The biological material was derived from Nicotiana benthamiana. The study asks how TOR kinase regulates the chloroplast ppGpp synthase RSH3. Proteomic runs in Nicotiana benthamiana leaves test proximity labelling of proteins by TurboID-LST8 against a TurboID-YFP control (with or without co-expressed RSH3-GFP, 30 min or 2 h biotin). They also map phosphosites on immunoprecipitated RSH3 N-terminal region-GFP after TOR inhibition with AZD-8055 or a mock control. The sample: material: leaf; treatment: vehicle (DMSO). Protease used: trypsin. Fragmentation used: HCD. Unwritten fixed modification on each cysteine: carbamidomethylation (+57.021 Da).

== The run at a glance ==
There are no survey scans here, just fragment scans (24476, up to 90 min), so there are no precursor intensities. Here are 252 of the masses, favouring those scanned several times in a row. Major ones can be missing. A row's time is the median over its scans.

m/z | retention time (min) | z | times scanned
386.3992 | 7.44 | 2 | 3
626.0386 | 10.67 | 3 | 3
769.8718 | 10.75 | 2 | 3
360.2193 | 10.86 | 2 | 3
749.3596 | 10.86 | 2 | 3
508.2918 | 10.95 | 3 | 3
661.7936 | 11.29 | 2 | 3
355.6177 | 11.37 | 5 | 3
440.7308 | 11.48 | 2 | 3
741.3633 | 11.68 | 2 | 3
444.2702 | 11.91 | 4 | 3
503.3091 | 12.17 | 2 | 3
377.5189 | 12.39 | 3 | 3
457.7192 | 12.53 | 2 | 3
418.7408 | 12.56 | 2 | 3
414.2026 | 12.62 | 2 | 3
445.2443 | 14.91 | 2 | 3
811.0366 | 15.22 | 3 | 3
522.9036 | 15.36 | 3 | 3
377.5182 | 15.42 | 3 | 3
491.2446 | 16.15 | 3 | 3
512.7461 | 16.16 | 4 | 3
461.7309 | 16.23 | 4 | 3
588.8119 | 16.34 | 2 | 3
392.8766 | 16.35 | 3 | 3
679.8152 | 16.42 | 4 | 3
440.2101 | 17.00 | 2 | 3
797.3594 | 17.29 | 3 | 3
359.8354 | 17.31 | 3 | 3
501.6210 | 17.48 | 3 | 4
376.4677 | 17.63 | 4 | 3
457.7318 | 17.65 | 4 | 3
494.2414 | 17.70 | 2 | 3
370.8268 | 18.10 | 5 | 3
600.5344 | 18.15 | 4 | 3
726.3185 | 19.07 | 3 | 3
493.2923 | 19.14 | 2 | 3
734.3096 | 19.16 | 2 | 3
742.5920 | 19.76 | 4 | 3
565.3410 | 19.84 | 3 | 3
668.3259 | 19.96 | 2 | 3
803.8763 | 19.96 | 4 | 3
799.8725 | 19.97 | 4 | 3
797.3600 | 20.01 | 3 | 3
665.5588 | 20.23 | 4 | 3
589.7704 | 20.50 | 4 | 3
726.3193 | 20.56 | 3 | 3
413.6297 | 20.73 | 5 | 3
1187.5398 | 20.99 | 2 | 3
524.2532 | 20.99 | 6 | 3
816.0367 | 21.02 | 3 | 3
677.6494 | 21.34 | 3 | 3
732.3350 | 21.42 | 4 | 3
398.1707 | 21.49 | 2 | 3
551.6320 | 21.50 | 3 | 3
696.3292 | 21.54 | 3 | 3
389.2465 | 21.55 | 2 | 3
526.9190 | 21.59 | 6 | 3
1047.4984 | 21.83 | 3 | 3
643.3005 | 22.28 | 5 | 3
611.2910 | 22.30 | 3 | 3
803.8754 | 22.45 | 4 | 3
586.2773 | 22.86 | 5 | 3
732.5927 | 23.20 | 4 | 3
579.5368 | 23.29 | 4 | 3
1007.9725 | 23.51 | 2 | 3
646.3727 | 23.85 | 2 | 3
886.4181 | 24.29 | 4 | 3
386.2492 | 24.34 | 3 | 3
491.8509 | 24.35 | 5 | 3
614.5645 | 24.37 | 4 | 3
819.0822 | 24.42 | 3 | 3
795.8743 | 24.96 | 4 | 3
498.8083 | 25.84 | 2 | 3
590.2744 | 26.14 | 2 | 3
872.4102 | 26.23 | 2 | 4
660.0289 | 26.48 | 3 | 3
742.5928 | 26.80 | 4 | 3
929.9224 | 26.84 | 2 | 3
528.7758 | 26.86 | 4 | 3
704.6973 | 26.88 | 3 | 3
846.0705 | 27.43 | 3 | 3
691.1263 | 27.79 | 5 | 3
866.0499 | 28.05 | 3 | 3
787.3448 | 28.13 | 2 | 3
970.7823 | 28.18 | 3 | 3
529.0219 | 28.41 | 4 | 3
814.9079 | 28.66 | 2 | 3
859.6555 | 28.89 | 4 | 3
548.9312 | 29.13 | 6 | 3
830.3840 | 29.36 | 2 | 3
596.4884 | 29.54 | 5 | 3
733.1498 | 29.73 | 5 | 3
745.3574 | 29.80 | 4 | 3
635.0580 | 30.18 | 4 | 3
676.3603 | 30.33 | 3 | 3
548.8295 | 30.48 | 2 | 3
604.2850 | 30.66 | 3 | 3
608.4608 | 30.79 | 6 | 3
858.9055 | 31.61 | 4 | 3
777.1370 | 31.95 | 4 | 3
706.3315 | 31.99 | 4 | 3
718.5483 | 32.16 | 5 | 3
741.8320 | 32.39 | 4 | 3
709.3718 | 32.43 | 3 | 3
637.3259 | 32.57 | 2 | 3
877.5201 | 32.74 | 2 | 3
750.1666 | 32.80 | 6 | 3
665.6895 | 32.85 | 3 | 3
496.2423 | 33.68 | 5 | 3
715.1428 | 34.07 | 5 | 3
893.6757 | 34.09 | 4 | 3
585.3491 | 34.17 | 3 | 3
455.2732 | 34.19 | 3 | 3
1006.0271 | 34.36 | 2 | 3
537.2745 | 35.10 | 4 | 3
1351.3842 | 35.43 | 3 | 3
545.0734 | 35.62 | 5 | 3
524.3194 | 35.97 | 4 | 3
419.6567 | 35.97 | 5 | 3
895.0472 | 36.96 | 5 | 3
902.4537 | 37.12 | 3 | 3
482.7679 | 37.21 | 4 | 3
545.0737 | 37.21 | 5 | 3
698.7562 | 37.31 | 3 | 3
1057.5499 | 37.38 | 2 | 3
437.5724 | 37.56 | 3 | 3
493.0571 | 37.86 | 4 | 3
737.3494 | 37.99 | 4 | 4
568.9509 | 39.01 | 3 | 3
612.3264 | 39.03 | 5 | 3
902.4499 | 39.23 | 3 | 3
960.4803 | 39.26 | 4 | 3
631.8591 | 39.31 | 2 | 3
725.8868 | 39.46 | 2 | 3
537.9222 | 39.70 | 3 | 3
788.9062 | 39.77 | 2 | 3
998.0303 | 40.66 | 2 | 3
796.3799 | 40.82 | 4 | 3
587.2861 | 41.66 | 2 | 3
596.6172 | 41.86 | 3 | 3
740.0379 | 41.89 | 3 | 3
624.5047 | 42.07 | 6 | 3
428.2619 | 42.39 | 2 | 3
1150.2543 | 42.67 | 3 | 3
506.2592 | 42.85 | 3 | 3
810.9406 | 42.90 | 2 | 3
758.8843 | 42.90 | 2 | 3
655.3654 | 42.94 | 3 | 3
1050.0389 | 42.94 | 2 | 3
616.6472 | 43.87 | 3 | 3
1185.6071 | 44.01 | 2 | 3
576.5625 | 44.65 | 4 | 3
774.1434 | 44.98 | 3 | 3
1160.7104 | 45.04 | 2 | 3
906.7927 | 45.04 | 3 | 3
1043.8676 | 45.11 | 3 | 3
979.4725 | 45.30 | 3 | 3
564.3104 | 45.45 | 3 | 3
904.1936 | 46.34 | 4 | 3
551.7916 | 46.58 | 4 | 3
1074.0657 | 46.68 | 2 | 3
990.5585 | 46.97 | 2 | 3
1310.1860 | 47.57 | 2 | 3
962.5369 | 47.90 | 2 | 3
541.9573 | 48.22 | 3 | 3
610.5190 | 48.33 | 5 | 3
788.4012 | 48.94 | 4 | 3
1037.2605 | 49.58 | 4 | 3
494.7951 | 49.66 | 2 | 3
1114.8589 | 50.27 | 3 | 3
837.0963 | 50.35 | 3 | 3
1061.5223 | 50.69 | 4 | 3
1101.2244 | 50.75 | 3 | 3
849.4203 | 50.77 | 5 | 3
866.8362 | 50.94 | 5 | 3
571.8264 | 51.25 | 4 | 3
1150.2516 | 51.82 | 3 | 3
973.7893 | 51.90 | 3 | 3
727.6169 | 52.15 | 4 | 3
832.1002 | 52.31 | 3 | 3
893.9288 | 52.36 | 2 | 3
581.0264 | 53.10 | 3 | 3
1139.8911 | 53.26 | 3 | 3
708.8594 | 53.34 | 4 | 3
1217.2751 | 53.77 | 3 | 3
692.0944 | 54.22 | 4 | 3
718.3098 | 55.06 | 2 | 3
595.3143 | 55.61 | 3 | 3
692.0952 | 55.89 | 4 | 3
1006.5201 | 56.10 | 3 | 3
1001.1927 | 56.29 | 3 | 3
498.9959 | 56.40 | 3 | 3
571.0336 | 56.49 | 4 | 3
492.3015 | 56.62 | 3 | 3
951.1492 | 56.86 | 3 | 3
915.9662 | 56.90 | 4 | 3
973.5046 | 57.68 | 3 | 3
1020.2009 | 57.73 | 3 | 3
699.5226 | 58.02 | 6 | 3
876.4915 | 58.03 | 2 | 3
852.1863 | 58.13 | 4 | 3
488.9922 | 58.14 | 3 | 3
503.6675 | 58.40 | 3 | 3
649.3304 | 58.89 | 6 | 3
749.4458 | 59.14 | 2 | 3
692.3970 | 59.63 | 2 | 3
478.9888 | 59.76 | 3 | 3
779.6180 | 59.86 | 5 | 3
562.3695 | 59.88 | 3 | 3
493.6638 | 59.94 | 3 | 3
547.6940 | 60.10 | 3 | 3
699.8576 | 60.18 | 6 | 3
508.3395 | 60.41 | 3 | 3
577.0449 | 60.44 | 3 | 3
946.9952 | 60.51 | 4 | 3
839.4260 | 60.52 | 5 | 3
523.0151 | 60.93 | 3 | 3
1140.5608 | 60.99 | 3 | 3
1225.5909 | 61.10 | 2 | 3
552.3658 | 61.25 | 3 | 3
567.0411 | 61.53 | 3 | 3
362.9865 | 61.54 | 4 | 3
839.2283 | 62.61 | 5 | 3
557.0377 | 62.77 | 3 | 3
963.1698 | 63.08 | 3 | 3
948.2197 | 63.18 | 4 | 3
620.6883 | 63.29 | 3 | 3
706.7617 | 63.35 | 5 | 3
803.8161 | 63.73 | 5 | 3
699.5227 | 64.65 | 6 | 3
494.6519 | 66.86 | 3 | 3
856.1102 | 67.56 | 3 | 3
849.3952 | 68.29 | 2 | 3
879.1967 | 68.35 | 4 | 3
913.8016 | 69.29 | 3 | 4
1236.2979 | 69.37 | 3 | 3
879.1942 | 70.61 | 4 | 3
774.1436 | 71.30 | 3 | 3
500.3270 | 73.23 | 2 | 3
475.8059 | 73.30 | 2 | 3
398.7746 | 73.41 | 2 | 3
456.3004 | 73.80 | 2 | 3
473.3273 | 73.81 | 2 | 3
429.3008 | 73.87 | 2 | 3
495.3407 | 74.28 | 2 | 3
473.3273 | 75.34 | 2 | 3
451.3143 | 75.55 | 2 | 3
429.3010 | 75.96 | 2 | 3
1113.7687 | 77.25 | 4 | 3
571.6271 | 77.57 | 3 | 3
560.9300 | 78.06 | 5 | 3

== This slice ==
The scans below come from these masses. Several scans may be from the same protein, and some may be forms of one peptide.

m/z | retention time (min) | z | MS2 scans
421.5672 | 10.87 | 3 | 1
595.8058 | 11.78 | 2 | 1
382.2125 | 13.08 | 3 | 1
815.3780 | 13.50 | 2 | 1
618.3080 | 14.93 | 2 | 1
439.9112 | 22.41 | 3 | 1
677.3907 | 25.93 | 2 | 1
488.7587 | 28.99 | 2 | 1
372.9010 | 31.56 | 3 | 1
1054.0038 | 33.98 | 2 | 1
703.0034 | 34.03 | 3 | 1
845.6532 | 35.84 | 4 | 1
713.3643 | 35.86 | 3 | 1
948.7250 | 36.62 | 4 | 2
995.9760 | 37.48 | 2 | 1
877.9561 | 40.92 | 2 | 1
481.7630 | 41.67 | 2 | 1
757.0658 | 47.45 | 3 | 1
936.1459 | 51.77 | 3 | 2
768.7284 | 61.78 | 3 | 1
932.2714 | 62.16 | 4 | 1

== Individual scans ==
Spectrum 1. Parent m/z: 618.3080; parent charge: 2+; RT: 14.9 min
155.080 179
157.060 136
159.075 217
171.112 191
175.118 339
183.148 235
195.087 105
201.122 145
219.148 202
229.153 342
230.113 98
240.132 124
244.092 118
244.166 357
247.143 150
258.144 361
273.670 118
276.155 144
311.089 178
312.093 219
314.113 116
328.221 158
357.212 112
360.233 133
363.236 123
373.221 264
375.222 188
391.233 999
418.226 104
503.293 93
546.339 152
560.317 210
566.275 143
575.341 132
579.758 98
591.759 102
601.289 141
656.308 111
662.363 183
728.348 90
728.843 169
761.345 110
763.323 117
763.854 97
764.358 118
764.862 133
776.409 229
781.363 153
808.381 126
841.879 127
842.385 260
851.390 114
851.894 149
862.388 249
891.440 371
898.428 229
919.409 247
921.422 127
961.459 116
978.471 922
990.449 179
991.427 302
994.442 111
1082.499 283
Hits:
1) SGLSDNSSIVEK 95%
Protein: Ribosomal RNA processing protein 1 homolog (LOC104249432, A0A1U7YJ94, Nicotiana sylvestris)
Assignments: y9 at 978.471, y8 at 891.440, b3 at 258.144, y7 at 776.409, y3 at 375.222, y6 at 662.363, y2 at 276.155, y11-NH3++ at 566.275, y5 at 575.341, b3-H2O at 240.132, y3-H2O at 357.212

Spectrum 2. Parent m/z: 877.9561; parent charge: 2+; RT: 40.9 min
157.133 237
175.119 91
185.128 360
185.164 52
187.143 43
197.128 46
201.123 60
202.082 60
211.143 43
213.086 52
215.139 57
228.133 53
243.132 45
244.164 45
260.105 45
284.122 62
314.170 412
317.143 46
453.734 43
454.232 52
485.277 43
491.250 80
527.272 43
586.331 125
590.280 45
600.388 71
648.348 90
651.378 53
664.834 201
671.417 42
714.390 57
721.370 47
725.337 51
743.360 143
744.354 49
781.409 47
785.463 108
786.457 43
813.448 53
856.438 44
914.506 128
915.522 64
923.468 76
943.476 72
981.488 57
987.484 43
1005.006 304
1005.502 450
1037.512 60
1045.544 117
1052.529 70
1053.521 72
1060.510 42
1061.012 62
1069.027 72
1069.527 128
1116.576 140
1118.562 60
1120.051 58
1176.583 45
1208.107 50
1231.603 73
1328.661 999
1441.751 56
Hits:
1) AIELPDAMENAGAALIR 99%
Protein: RuBisCO large subunit-binding protein subunit alpha (LOC104245920, A0A1U7YDA0, Nicotiana sylvestris)
Assignments: y13 at 1328.661, b3 at 314.170, b2 at 185.128, a2 at 157.133, y13++ at 664.834, y11 at 1116.576, y9 at 914.506, y10 at 1045.544, y8 at 785.463, y1 at 175.119, y12 at 1231.603, y6 at 600.388, internal-PDA at 284.122, internal-IE-CO at 215.139, y14 at 1441.751, internal-PD at 213.086, y14++ at 721.370, internal-IE at 243.132, internal-LP at 211.143, y7 at 671.417

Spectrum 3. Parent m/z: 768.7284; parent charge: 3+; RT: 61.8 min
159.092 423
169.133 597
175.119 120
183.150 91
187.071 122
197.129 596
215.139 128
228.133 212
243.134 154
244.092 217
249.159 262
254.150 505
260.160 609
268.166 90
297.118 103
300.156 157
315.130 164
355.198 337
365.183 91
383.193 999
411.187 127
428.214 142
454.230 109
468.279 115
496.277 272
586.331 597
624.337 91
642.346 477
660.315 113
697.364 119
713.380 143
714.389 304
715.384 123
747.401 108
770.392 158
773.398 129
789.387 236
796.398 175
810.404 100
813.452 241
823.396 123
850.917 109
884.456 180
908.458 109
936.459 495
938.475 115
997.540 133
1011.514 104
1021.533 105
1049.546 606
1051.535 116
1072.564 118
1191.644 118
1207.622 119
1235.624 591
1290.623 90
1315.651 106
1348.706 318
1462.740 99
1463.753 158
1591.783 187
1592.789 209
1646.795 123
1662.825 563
Hits:
1) LYDFIHFLWLNEAPVGELQ 99%
Protein: Nicotinate phosphoribosyltransferase (LOC104212996, A0A1U7UXA6, Nicotiana sylvestris)
Assignments: internal-PVGE at 383.193, y2 at 260.160, b8 at 1049.546, b9 at 1235.624, b13 at 1662.825, internal-PVG at 254.150, b7 at 936.459, y6 at 642.346, immonium W at 159.092, b10 at 1348.706, internal-PVGEL at 496.277, a2 at 249.159, b6 at 789.387, b12 M+1 at 1592.789, b12 at 1591.783, b12++ at 796.398, internal-NEA at 315.130, b11 M+1 at 1463.753, internal-GEL at 300.156, y2-NH3 at 243.134, y7 at 713.380, y4-H2O at 428.214, b13-NH3++ at 823.396, a9 at 1207.622, y10-H2O at 1051.535, a7 at 908.458, internal-NEA-H2O at 297.118, b11 at 1462.740, y6-H2O at 624.337, internal-APV at 268.166

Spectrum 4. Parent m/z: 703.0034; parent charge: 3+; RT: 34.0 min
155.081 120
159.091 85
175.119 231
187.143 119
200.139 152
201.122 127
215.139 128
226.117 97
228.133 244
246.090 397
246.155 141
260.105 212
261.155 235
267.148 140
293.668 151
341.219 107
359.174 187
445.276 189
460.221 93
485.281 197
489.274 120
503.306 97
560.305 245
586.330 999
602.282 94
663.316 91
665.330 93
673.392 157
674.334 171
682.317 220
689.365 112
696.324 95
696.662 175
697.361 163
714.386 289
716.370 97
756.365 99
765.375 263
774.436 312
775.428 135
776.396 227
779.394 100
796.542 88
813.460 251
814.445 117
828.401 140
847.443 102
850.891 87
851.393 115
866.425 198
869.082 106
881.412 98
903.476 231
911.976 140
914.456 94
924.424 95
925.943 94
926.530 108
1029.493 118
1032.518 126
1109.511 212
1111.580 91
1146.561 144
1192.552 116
Hits:
1) MNITASNDLNEETLDALNK selected as M+1 60%
2) MNITASN[+0.9840]DLNEETLDALNK 35%
The 1 Da shift has two readings: isotope or deamidation.
Protein: Nicotinate phosphoribosyltransferase (LOC104212996, A0A1U7UXA6, Nicotiana sylvestris)
Assignments (best match): b2 at 246.090, y7 at 774.436, y5 at 560.305, y2 at 261.155, y8 at 903.476, y4 at 445.276, b3 at 359.174, p-H2O+++ at 696.662, y6 at 673.392, y10 at 1146.561, y9 at 1032.518, b4 at 460.221

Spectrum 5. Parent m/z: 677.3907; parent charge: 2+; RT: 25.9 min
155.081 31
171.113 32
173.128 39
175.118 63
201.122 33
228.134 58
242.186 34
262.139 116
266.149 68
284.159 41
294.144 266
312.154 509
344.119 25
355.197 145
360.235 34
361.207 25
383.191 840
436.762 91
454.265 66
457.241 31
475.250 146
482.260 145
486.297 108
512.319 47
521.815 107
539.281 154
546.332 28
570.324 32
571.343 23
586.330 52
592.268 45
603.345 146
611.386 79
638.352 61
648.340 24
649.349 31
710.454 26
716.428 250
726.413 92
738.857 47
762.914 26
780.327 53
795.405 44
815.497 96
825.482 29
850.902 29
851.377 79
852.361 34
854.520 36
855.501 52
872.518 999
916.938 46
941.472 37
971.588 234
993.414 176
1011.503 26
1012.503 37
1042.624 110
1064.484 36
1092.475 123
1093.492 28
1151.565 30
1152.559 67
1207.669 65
Hits:
1) [-17.0265]-QTVAVGVIKNVDK 99%
Protein: Elongation factor 1-alpha (P43643, Nicotiana tabacum)
Assignments: y8 at 872.518, b4 at 383.191, b3 at 312.154, b3-H2O at 294.144, y6 at 716.428, y9 at 971.588, b6 at 539.281, y4 at 475.250, y5 at 603.345, b5 at 482.260, a4 at 355.197, y2 at 262.139, y10 at 1042.624, y9++ at 486.297, y10++ at 521.815, y7 at 815.497, y8++ at 436.762, a5 at 454.265, b12 at 1207.669, b7 at 638.352, internal-AVG at 228.134, a3 at 284.159, internal-TV-CO at 173.128, internal-IK at 242.186, internal-TV at 201.122, internal-VA at 171.113, y4-H2O at 457.241, y3 at 361.207

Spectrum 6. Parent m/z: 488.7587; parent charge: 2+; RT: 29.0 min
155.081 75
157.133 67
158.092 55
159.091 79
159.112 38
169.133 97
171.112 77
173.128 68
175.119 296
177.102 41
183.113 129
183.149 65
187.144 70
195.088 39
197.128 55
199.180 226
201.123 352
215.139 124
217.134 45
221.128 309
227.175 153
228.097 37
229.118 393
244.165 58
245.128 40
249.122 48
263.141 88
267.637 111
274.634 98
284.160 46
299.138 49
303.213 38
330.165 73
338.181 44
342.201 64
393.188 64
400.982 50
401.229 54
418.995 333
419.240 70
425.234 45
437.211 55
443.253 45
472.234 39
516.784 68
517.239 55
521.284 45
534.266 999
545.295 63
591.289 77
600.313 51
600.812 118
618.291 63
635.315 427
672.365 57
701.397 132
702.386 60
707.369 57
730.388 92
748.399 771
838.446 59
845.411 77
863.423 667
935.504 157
Hits:
1) IDLTPFRD 99%
Protein: 3-deoxy-8-phosphooctulonate synthase (LOC107822777, A0A1S4CUN3, Nicotiana tabacum)
Assignments: y4 at 534.266, y6 at 748.399, y7 at 863.423, y5 at 635.315, b2 at 229.118, a2 at 201.123, internal-LT at 215.139, y4++ at 267.637, y6-H2O at 730.388, y7-H2O at 845.411, internal-DLT at 330.165, internal-LT-CO at 187.144, b3 at 342.201, y5-NH3 at 618.291, y3 at 437.211, y4-NH3 at 517.239, internal-LT-H2O at 197.128, internal-PFR at 401.229, b4-H2O at 425.234, b4 at 443.253, internal-PF-CO at 217.134, internal-PF at 245.128

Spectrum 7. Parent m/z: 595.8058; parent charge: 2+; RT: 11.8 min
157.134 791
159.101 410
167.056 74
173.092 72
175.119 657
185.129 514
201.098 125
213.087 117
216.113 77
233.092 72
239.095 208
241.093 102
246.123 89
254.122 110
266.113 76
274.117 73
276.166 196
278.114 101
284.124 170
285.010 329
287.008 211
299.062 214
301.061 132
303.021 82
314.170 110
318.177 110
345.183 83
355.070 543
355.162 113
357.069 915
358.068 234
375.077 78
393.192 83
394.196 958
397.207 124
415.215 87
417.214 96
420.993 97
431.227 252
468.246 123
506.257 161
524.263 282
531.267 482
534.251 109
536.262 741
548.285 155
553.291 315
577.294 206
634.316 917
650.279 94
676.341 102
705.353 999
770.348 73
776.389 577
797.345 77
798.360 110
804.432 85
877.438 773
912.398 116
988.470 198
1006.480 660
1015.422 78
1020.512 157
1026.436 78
Hits:
1) AIETAAGATETR 99%
Protein: fructose-bisphosphatase (LOC104232283, A0A1U7WV18, Nicotiana sylvestris)
Assignments: y7 at 705.353, y6 at 634.316, a2 at 157.134, y9 at 877.438, y10 at 1006.480, y1 at 175.119, y8 at 776.389, b2 at 185.129, y5 at 577.294, y10-H2O at 988.470, y2 at 276.166, y4 at 506.257, b4-H2O at 397.207, b5-H2O at 468.246, b3 at 314.170, b4 at 415.215, internal-TA at 173.092

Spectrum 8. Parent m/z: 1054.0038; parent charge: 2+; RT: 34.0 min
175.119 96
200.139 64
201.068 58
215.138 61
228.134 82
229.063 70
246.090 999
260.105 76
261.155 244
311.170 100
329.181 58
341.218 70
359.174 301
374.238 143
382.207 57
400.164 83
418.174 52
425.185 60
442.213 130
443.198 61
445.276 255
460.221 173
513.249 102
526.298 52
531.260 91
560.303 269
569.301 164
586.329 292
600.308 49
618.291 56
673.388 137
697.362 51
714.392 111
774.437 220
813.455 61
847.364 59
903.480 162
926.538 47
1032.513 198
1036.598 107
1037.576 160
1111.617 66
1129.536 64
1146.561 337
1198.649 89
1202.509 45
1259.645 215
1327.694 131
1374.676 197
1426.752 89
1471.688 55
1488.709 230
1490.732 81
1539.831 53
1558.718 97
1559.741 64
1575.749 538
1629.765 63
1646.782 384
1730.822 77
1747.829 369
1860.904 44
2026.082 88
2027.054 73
Hits:
1) MNITASNDLNEETLDALNK selected as M+1 99%
Protein: Nicotinate phosphoribosyltransferase (LOC104212996, A0A1U7UXA6, Nicotiana sylvestris)
Assignments: b2 at 246.090, y14 at 1575.749, y15 at 1646.782, y16 at 1747.829, y10 at 1146.561, b3 at 359.174, y5 at 560.303, y4 at 445.276, y2 at 261.155, y13 at 1488.709, y7 at 774.437, y11 at 1259.645, y9 at 1032.513, y12 at 1374.676, b4 at 460.221, y8 at 903.480, y3 at 374.238, y6 at 673.388, b4-H2O at 442.213, b5-H2O at 513.249, internal-NIT-H2O at 311.170, y14-NH3 at 1558.718, b5 at 531.260, internal-NI at 228.134, b2-NH3 at 229.063, internal-NI-CO at 200.139, y10-NH3 at 1129.536, y15-NH3 at 1629.765, internal-IT at 215.138, b4-NH3 at 443.198, b8 at 847.364, internal-NIT at 329.181, b6 at 618.291, y13-NH3 at 1471.688, y17 at 1860.904

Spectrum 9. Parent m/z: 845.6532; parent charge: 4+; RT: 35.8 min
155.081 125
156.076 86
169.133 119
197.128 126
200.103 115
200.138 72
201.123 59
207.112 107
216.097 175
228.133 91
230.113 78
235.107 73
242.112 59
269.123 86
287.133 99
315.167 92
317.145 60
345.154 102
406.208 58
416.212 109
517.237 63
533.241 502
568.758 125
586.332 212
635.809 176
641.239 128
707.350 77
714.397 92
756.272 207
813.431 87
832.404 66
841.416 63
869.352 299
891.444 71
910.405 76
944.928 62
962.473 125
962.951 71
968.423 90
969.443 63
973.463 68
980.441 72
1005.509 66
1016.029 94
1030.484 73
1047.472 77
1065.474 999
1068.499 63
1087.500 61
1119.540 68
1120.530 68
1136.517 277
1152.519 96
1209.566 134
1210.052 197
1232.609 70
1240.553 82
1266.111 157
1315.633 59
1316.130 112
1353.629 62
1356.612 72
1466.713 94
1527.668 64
Hits:
1) GAASFTSQVIIMNHPGQIGNGYAPVLDCHTSH 99%
Protein: Elongation factor 1-alpha (P43643, Nicotiana tabacum)
Assignments: y9 at 1065.474, y9++ at 533.241, y7 at 869.352, y10 at 1136.517, y6 at 756.272, internal-SQ at 216.097, y23++ at 1266.111, y22++ at 1209.566, y5 at 641.239, internal-PV at 197.128, y10++ at 568.758, internal-PG at 155.081, internal-PV-CO at 169.133, b3 at 200.103, y24++ M+1 at 1316.130, internal-TSQV at 416.212, internal-SF-CO at 207.112, b4 at 287.133, internal-SQV at 315.167, internal-QV at 228.133, y8 at 968.423, y1 at 156.076, b4-H2O at 269.123, internal-AAS at 230.113, y9-H2O at 1047.472, internal-SF at 235.107, y19++ at 1030.484, internal-QV-CO at 200.138, y12 at 1356.612, y14 at 1527.668, b6-H2O at 517.237, y20++ at 1087.500, internal-TSQ at 317.145, y24++ at 1315.633

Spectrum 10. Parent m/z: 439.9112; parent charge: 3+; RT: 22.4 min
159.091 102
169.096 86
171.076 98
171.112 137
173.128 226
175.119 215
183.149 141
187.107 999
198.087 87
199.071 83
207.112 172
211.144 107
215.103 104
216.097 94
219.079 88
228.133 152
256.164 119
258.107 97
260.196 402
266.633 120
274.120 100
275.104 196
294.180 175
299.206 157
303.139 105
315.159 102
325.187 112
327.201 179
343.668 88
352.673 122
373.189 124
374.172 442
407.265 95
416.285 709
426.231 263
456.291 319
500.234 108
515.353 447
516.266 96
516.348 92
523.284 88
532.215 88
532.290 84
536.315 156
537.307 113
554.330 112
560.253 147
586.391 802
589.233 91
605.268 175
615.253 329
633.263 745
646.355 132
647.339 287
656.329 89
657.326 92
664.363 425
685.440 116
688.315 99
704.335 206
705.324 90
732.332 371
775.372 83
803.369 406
Hits:
1) DMRQ[+0.9840]TVAVGVIK 95%
Protein: Elongation factor 1-alpha (P43643, Nicotiana tabacum)
Assignments: y6 at 586.391, b5 at 633.263, y4 at 416.285, y5 at 515.353, b7 at 803.369, y2 at 260.196, b6 at 732.332, b5-H2O at 615.253, a6 at 704.335, internal-VAVG at 327.201, a5 at 605.268, internal-AVG at 228.133, internal-VGV at 256.164, a2 at 219.079, b4 at 532.215, a7 at 775.372

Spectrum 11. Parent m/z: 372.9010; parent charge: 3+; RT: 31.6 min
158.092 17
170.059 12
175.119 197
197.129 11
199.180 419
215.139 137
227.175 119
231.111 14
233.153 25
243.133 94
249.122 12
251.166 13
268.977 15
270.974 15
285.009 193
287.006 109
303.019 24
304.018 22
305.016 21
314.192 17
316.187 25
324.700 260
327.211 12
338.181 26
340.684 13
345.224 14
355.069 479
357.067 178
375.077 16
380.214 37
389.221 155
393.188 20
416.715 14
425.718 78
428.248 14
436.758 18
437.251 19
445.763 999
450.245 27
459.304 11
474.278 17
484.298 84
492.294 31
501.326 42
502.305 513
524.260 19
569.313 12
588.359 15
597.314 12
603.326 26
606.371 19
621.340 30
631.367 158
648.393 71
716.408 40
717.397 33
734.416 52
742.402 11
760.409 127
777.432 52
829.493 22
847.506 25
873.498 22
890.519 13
Hits:
1) ILLEFGLRR 50%
2) LLLEFGLRR 50%
I/L variants: identical fragment masses.
Protein: Nicotinate phosphoribosyltransferase (LOC104212996, A0A1U7UXA6, Nicotiana sylvestris)
Assignments (best match): y7++ at 445.763, y8++ at 502.305, a2 at 199.180, y5++ at 324.700, y1 at 175.119, y5-NH3 at 631.367, y6++ at 389.221, internal-LE-CO at 215.139, y6-NH3 at 760.409, b2 at 227.175, internal-LE at 243.133, y4-NH3 at 484.298, y5 at 648.393, y6 at 777.432, y4 at 501.326, y6-H2O++ at 380.214, y5-NH3++ at 316.187, y7-NH3 at 873.498, y7-NH3++ at 437.251, y7-H2O++ at 436.758, internal-FGLR at 474.278, y2-NH3 at 314.192, y1-NH3 at 158.092, y7 at 890.519, y4++ at 251.166, internal-GLR at 327.211

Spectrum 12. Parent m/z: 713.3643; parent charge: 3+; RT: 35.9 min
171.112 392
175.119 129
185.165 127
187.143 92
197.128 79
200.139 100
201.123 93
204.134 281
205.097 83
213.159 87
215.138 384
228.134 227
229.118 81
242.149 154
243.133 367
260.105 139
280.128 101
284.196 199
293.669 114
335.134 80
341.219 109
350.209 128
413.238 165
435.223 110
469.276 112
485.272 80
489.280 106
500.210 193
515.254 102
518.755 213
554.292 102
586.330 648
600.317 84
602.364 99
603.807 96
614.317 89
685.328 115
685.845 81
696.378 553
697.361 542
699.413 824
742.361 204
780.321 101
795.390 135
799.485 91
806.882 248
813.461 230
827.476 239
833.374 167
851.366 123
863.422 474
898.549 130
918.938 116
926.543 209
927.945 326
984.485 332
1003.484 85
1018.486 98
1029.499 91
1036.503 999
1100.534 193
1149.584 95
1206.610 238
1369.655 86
Hits:
1) AVIELENYGLPFSRTEDGK 99%
Protein: Succinate dehydrogenase [ubiquinone] flavoprotein subunit 1, mitochondrial (LOC107795955, A0AC58T294, Nicotiana tabacum)
Assignments: y9 at 1036.503, y15++ at 863.422, b2 at 171.112, y17++ at 984.485, y16++ at 927.945, y2 at 204.134, y14++ at 806.882, y11 at 1206.610, y9++ at 518.755, y13++ at 742.361, b3 at 284.196, b4 at 413.238, y16-H2O++ at 918.938, y9-H2O at 1018.486, y11++ at 603.807, y10 at 1149.584, internal-NYG at 335.134

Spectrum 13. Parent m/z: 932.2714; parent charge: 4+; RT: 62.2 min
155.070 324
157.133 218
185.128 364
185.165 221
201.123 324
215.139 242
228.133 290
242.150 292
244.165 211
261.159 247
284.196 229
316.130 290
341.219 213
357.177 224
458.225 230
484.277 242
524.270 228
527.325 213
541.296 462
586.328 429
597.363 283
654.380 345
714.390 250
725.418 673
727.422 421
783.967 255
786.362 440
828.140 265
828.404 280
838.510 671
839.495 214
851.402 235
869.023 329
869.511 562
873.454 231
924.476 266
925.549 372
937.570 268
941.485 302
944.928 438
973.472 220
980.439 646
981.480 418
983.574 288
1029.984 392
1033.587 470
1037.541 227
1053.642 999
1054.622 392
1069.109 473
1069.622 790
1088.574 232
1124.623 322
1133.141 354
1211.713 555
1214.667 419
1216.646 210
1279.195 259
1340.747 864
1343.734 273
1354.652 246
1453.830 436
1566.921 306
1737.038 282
Hits:
1) ALLQDIAIVTGAEYQATDLGLLIEGTPVEALGIARK selected as M+3 99%
Protein: RuBisCO large subunit-binding protein subunit alpha (LOC104245920, A0A1U7YDA0, Nicotiana sylvestris)
Assignments: y10 at 1053.642, y13 at 1340.747, b7 at 725.418, b8 at 838.510, y12 at 1211.713, y21++ at 1069.109, y20++ at 1033.587, b5 at 541.296, y14 at 1453.830, y14++ at 727.422, y23++ at 1214.667, y18++ at 925.549, b2 at 185.128, y22++ at 1133.141, b6 at 654.380, y17++ at 869.023, internal-VT at 201.123, y22-NH3++ at 1124.623, y15 at 1566.921, internal-LQ at 242.150, y12-H2O++ at 597.363, y17 at 1737.038, b9 at 937.570, y24++ at 1279.195, y15++ at 783.967, internal-AIV at 284.196, b5-NH3 at 524.270, internal-LQD at 357.177, a2 at 157.133, y8-H2O at 839.495, y10++ at 527.325

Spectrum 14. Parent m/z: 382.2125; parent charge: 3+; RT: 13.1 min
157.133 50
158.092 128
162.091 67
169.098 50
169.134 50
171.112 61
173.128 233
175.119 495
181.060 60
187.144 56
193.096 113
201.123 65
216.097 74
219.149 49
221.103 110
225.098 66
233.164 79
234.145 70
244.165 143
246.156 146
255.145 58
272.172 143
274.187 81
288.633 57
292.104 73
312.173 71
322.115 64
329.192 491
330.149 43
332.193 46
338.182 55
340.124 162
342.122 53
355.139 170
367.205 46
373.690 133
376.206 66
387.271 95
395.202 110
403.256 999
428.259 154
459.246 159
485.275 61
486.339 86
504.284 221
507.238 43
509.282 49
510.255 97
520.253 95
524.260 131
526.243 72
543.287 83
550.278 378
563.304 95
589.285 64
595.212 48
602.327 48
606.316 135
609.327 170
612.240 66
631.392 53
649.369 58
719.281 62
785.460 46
Hits:
1) HSDYRVIVR 99%
Protein: Serine/arginine-rich splicing factor SR34A-like isoform X1 (LOC104242681, A0A1U7XVN4, Nicotiana sylvestris)
Assignments: y6++ at 403.256, y1 at 175.119, y8++ at 504.284, b3 at 340.124, y1-NH3 at 158.092, y3 at 387.271, y4 at 486.339, y2 at 274.187, b2 at 225.098, p-H2O+++ at 376.206, b3-H2O at 322.115, b5++ at 330.149

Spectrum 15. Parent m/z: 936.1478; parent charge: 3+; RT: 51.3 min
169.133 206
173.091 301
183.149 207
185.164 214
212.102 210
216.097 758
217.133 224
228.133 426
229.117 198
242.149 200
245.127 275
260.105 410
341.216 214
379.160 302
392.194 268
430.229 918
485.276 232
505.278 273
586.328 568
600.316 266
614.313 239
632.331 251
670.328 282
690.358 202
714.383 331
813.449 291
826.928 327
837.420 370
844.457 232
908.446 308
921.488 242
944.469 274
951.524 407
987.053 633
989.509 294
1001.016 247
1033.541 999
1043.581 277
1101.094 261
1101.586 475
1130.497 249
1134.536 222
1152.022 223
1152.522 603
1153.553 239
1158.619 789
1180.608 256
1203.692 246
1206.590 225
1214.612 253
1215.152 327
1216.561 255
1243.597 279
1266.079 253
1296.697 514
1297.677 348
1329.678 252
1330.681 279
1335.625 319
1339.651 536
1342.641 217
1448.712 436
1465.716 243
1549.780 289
Hits:
1) TAEPFFLLAGPNVIESEDHILYMAK selected as M+1 60%
2) other 40%
Protein: 3-deoxy-8-phosphooctulonate synthase (LOC107822777, A0A1S4CUN3, Nicotiana tabacum), if the peptide is right
Assignments: y12 at 1448.712, y11 at 1335.625, y16++ at 908.446, b2 at 173.091, y10 at 1206.590

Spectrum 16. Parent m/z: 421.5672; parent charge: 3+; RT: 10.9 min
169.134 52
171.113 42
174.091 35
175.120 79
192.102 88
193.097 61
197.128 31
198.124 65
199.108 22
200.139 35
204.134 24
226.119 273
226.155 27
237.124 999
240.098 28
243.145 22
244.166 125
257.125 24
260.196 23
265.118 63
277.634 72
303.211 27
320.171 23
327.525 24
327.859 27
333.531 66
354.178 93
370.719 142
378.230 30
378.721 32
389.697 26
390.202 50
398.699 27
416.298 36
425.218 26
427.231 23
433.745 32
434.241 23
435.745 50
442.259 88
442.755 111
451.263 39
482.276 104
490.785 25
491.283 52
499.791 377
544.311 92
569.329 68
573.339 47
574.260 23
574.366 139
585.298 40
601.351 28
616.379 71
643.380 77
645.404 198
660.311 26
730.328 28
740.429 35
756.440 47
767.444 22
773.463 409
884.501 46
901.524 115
Hits:
1) TYPQQAGTIRK 99%
Protein: Eukaryotic translation initiation factor 5A (LOC104229891, A0A1U7X366, Nicotiana sylvestris)
Assignments: a2 at 237.124, y7 at 773.463, y9++ at 499.791, internal-PQ at 226.119, y6 at 645.404, y5 at 574.366, y8 at 901.524, y8-NH3++ at 442.755, internal-PQQ at 354.178, y8-H2O++ at 442.259, y9+++ at 333.531, internal-PQ-CO at 198.124, b2 at 265.118, y7-NH3 at 756.440, y8-NH3 at 884.501, y8++ at 451.263, y3 at 416.298, y3-NH3++ at 200.139, y7-NH3++ at 378.721, y7-H2O++ at 378.230, y2 at 303.211, internal-PQQA at 425.218, y9-H2O++ at 490.785, internal-QQ at 257.125

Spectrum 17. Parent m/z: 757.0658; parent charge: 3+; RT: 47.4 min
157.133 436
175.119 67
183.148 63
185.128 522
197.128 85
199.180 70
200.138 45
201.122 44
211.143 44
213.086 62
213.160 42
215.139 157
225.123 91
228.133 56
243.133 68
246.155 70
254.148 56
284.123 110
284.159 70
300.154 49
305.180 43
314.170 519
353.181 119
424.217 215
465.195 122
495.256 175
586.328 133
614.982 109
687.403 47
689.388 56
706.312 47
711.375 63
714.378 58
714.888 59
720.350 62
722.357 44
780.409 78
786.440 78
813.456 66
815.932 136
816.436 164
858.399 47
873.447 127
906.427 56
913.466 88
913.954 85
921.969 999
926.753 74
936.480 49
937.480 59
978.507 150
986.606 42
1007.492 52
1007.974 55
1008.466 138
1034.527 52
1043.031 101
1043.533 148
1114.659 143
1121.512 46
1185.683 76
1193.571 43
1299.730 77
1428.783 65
Relative to scan 2, this peptide measures about 514.28 Da heavier. Recurring here: that scan's b2 and b3. Shifted by that mass: scan 2's y1 to 689.388 (y6 here), y6 to 1114.659 (y11 here), y7 to 1185.683 (y12 here), y8 to 1299.730 (y13 here), y9 to 1428.783 (y14 here).
Hits:
1) AIELPDAMENAGAALIREVASK 99%
Protein: RuBisCO large subunit-binding protein subunit alpha (LOC104245920, A0A1U7YDA0, Nicotiana sylvestris)
Assignments: y18++ at 921.969, b2 at 185.128, b3 at 314.170, a2 at 157.133, y16++ M+1 at 816.436, internal-IE-CO at 215.139, y19++ at 978.507, y20++ M+1 at 1043.533, y11 at 1114.659, y16++ at 815.932, y17++ at 873.447, internal-PDA at 284.123, y20++ at 1043.031, internal-IE-H2O at 225.123, y18-NH3++ at 913.466, y15++ at 780.409, y13 at 1299.730, y12 at 1185.683, internal-IE at 243.133, y14 at 1428.783, internal-LP-CO at 183.148, internal-PD at 213.086, y14++ at 714.888, y6 at 689.388, y20-NH3++ at 1034.527, internal-EVA at 300.154, internal-LP at 211.143, y3 at 305.180, y9 at 986.606

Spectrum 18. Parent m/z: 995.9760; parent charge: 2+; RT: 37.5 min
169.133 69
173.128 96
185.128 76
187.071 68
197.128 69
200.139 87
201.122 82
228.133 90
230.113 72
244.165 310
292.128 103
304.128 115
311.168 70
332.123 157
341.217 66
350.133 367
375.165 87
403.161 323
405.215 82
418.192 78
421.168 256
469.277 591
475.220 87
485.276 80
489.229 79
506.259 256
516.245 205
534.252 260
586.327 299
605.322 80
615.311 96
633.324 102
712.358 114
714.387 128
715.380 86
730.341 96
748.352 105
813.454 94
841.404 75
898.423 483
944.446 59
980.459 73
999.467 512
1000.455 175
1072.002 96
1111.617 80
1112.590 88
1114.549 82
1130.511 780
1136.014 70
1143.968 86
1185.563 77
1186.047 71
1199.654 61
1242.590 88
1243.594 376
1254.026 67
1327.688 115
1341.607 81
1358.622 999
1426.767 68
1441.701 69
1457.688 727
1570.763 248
Hits:
1) EGYALVDIMTGENEPQPK 99%
Protein: Nicotinate phosphoribosyltransferase (LOC104212996, A0A1U7UXA6, Nicotiana sylvestris)
Assignments: y12 at 1358.622, y10 at 1130.511, y13 at 1457.688, y4 at 469.277, y9 at 999.467, y8 at 898.423, y11 at 1243.594, b3 at 350.133, b4-H2O at 403.161, y2 at 244.165, b5 at 534.252, a5 at 506.259, b4 at 421.168, y14 at 1570.763, b5-H2O at 516.245, b3-H2O at 332.123, y6 at 712.358, b7 at 748.352, internal-GYA at 292.128, b6 at 633.324, b6-H2O at 615.311, b7-H2O at 730.341, internal-GYAL at 405.215, y12-NH3 at 1341.607, internal-AL at 185.128, y7 at 841.404, b2 at 187.071

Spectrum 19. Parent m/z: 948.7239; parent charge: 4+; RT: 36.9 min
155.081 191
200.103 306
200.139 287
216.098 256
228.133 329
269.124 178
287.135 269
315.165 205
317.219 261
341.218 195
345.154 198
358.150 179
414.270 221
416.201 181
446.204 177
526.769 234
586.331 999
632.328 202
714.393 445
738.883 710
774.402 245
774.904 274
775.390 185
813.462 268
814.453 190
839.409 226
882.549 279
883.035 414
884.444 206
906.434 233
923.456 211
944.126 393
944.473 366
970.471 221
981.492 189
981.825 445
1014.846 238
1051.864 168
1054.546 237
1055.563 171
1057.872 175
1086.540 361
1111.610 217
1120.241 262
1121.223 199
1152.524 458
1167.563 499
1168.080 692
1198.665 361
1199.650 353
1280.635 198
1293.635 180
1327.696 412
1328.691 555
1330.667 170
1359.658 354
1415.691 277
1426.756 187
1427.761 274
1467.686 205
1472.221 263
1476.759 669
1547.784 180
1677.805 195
Relative to scan 9, this peptide measures about 412.28 Da heavier. The peaks in common include scan 9's b3 and b4. Moved by the same mass, divided by the ion's charge: that scan's y20++ to 1293.635 (y24++ here), y22++ to 1415.691 (y26++ here), y23++ to 1472.221 (y27++ here).
Hits:
1) GAASFTSQVIIMNHPGQIGN[+0.9840]GYAPVLDCHTSHIAVK 95%
Protein: Elongation factor 1-alpha (P43643, Nicotiana tabacum)
Assignments: y13++ at 738.883, y22++ at 1168.080, y13 at 1476.759, y10 at 1167.563, y27+++ at 981.825, y26+++ at 944.126, p-NH3++++ at 944.473, y30+++ at 1086.540, internal-QV at 228.133, b3 at 200.103, internal-QV-CO at 200.139, y26++ at 1415.691, y14++ M+1 at 774.904, b4 at 287.135, y27++ at 1472.221, y3 at 317.219, internal-SQ at 216.098, y14++ at 774.402, y28+++ at 1014.846, y9++ at 526.769, y25+++ at 906.434, y18++ at 970.471, y16++ at 884.444, internal-SQV at 315.165, y11 at 1280.635, internal-QVI at 341.218, internal-PG at 155.081, y24++ at 1293.635, y14 at 1547.784, b4-H2O at 269.124

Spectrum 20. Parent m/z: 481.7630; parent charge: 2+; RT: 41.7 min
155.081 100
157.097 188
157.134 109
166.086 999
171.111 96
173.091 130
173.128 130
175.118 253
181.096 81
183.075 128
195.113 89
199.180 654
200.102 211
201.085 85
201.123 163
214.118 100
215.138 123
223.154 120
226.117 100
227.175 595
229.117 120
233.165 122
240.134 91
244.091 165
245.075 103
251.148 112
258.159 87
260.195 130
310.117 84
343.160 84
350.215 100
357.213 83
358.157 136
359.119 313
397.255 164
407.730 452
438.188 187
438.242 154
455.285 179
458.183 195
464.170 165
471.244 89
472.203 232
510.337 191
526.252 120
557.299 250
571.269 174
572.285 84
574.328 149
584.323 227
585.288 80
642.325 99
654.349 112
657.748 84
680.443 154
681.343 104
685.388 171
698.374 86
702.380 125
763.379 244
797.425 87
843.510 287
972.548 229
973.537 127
Hits: no confident match

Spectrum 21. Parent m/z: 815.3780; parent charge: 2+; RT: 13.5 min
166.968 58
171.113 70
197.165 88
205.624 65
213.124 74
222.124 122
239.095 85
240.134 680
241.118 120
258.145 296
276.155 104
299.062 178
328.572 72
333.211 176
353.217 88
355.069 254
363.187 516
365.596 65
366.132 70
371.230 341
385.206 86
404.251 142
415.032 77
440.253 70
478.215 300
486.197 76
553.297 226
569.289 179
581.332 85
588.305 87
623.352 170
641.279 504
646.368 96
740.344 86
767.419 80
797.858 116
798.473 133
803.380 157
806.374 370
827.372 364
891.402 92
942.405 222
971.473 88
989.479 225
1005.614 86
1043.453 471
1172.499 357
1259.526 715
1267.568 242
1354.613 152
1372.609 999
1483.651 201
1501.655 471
Hits:
1) KELSETDSVYDSEK 99%
Protein: RuBisCO large subunit-binding protein subunit alpha (LOC104245920, A0A1U7YDA0, Nicotiana sylvestris)
Assignments: y12 at 1372.609, y11 at 1259.526, b2-H2O at 240.134, y3 at 363.187, y5 at 641.279, y13 at 1501.655, y9 at 1043.453, p-H2O++ at 806.374, y7 at 827.372, y10 at 1172.499, b3 at 371.230, y4 at 478.215, b2 at 258.145, b11 at 1267.568, b9 at 989.479, y8 at 942.405, b13 at 1483.651, b5-H2O at 569.289, b7 at 803.380, b12 at 1354.613, b2-NH3 at 241.118, y2 at 276.155, b3-H2O at 353.217, b9-H2O at 971.473, y6 at 740.344, internal-YDS at 366.132, b4-H2O at 440.253

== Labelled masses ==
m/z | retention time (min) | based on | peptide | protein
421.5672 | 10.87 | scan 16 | TYPQQAGTIRK | Eukaryotic translation initiation factor 5A (A0A1U7X366)
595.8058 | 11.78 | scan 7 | AIETAAGATETR | fructose-bisphosphatase (A0A1U7WV18)
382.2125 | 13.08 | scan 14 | HSDYRVIVR | Serine/arginine-rich splicing factor SR34A-like isoform X1 (A0A1U7XVN4)
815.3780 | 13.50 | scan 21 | KELSETDSVYDSEK | RuBisCO large subunit-binding protein subunit alpha (A0A1U7YDA0)
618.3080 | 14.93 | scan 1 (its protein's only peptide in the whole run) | SGLSDNSSIVEK | Ribosomal RNA processing protein 1 homolog (A0A1U7YJ94) (rests on one peptide)
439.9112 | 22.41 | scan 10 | DMRQ[+0.9840]TVAVGVIK | Elongation factor 1-alpha (P43643)
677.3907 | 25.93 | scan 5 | [-17.0265]-QTVAVGVIKNVDK | Elongation factor 1-alpha (P43643)
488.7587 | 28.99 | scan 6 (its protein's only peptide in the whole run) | IDLTPFRD | 3-deoxy-8-phosphooctulonate synthase (A0A1S4CUN3) (rests on one peptide)
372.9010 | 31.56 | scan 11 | ILLEFGLRR (I or L uncertain) | Nicotinate phosphoribosyltransferase (A0A1U7UXA6)
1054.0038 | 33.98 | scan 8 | MNITASNDLNEETLDALNK selected as M+1 | Nicotinate phosphoribosyltransferase (A0A1U7UXA6)
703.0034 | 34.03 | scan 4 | MNITASNDLNEETLDALNK selected as M+1 (uncertain) | Nicotinate phosphoribosyltransferase (A0A1U7UXA6)
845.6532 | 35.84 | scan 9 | GAASFTSQVIIMNHPGQIGNGYAPVLDCHTSH | Elongation factor 1-alpha (P43643)
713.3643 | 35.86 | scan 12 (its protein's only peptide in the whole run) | AVIELENYGLPFSRTEDGK | Succinate dehydrogenase [ubiquinone] flavoprotein subunit 1, mitochondrial (A0AC58T294) (rests on one peptide)
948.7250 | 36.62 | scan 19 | GAASFTSQVIIMNHPGQIGN[+0.9840]GYAPVLDCHTSHIAVK | Elongation factor 1-alpha (P43643)
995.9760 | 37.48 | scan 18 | EGYALVDIMTGENEPQPK | Nicotinate phosphoribosyltransferase (A0A1U7UXA6)
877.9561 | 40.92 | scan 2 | AIELPDAMENAGAALIR | RuBisCO large subunit-binding protein subunit alpha (A0A1U7YDA0)
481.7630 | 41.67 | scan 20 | not assigned | -
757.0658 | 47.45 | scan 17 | AIELPDAMENAGAALIREVASK | RuBisCO large subunit-binding protein subunit alpha (A0A1U7YDA0)
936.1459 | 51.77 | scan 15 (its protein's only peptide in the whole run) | TAEPFFLLAGPNVIESEDHILYMAK selected as M+1 (uncertain) | 3-deoxy-8-phosphooctulonate synthase (A0A1S4CUN3), if the peptide is right (rests on one peptide)
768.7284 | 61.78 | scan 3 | LYDFIHFLWLNEAPVGELQ | Nicotinate phosphoribosyltransferase (A0A1U7UXA6)
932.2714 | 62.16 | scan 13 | ALLQDIAIVTGAEYQATDLGLLIEGTPVEALGIARK selected as M+3 | RuBisCO large subunit-binding protein subunit alpha (A0A1U7YDA0)

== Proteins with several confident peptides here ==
- Scans 2, 13, 17 and 21: 4 peptides of RuBisCO large subunit-binding protein subunit alpha (LOC104245920, A0A1U7YDA0, Nicotiana sylvestris). These scans cover residues 106-127, 334-369 and 398-411 of its 589 residues.
- Scans 3, 4, 8, 11 and 18: 4 peptides of Nicotinate phosphoribosyltransferase (LOC104212996, A0A1U7UXA6, Nicotiana sylvestris). These scans cover residues 176-184, 374-392, 454-471 and 552-570 of its 570 residues.
- Scans 5, 9, 10 and 19: 4 peptides of Elongation factor 1-alpha (P43643, Nicotiana tabacum). These scans cover residues 324-359 and 416-431 of its 447 residues.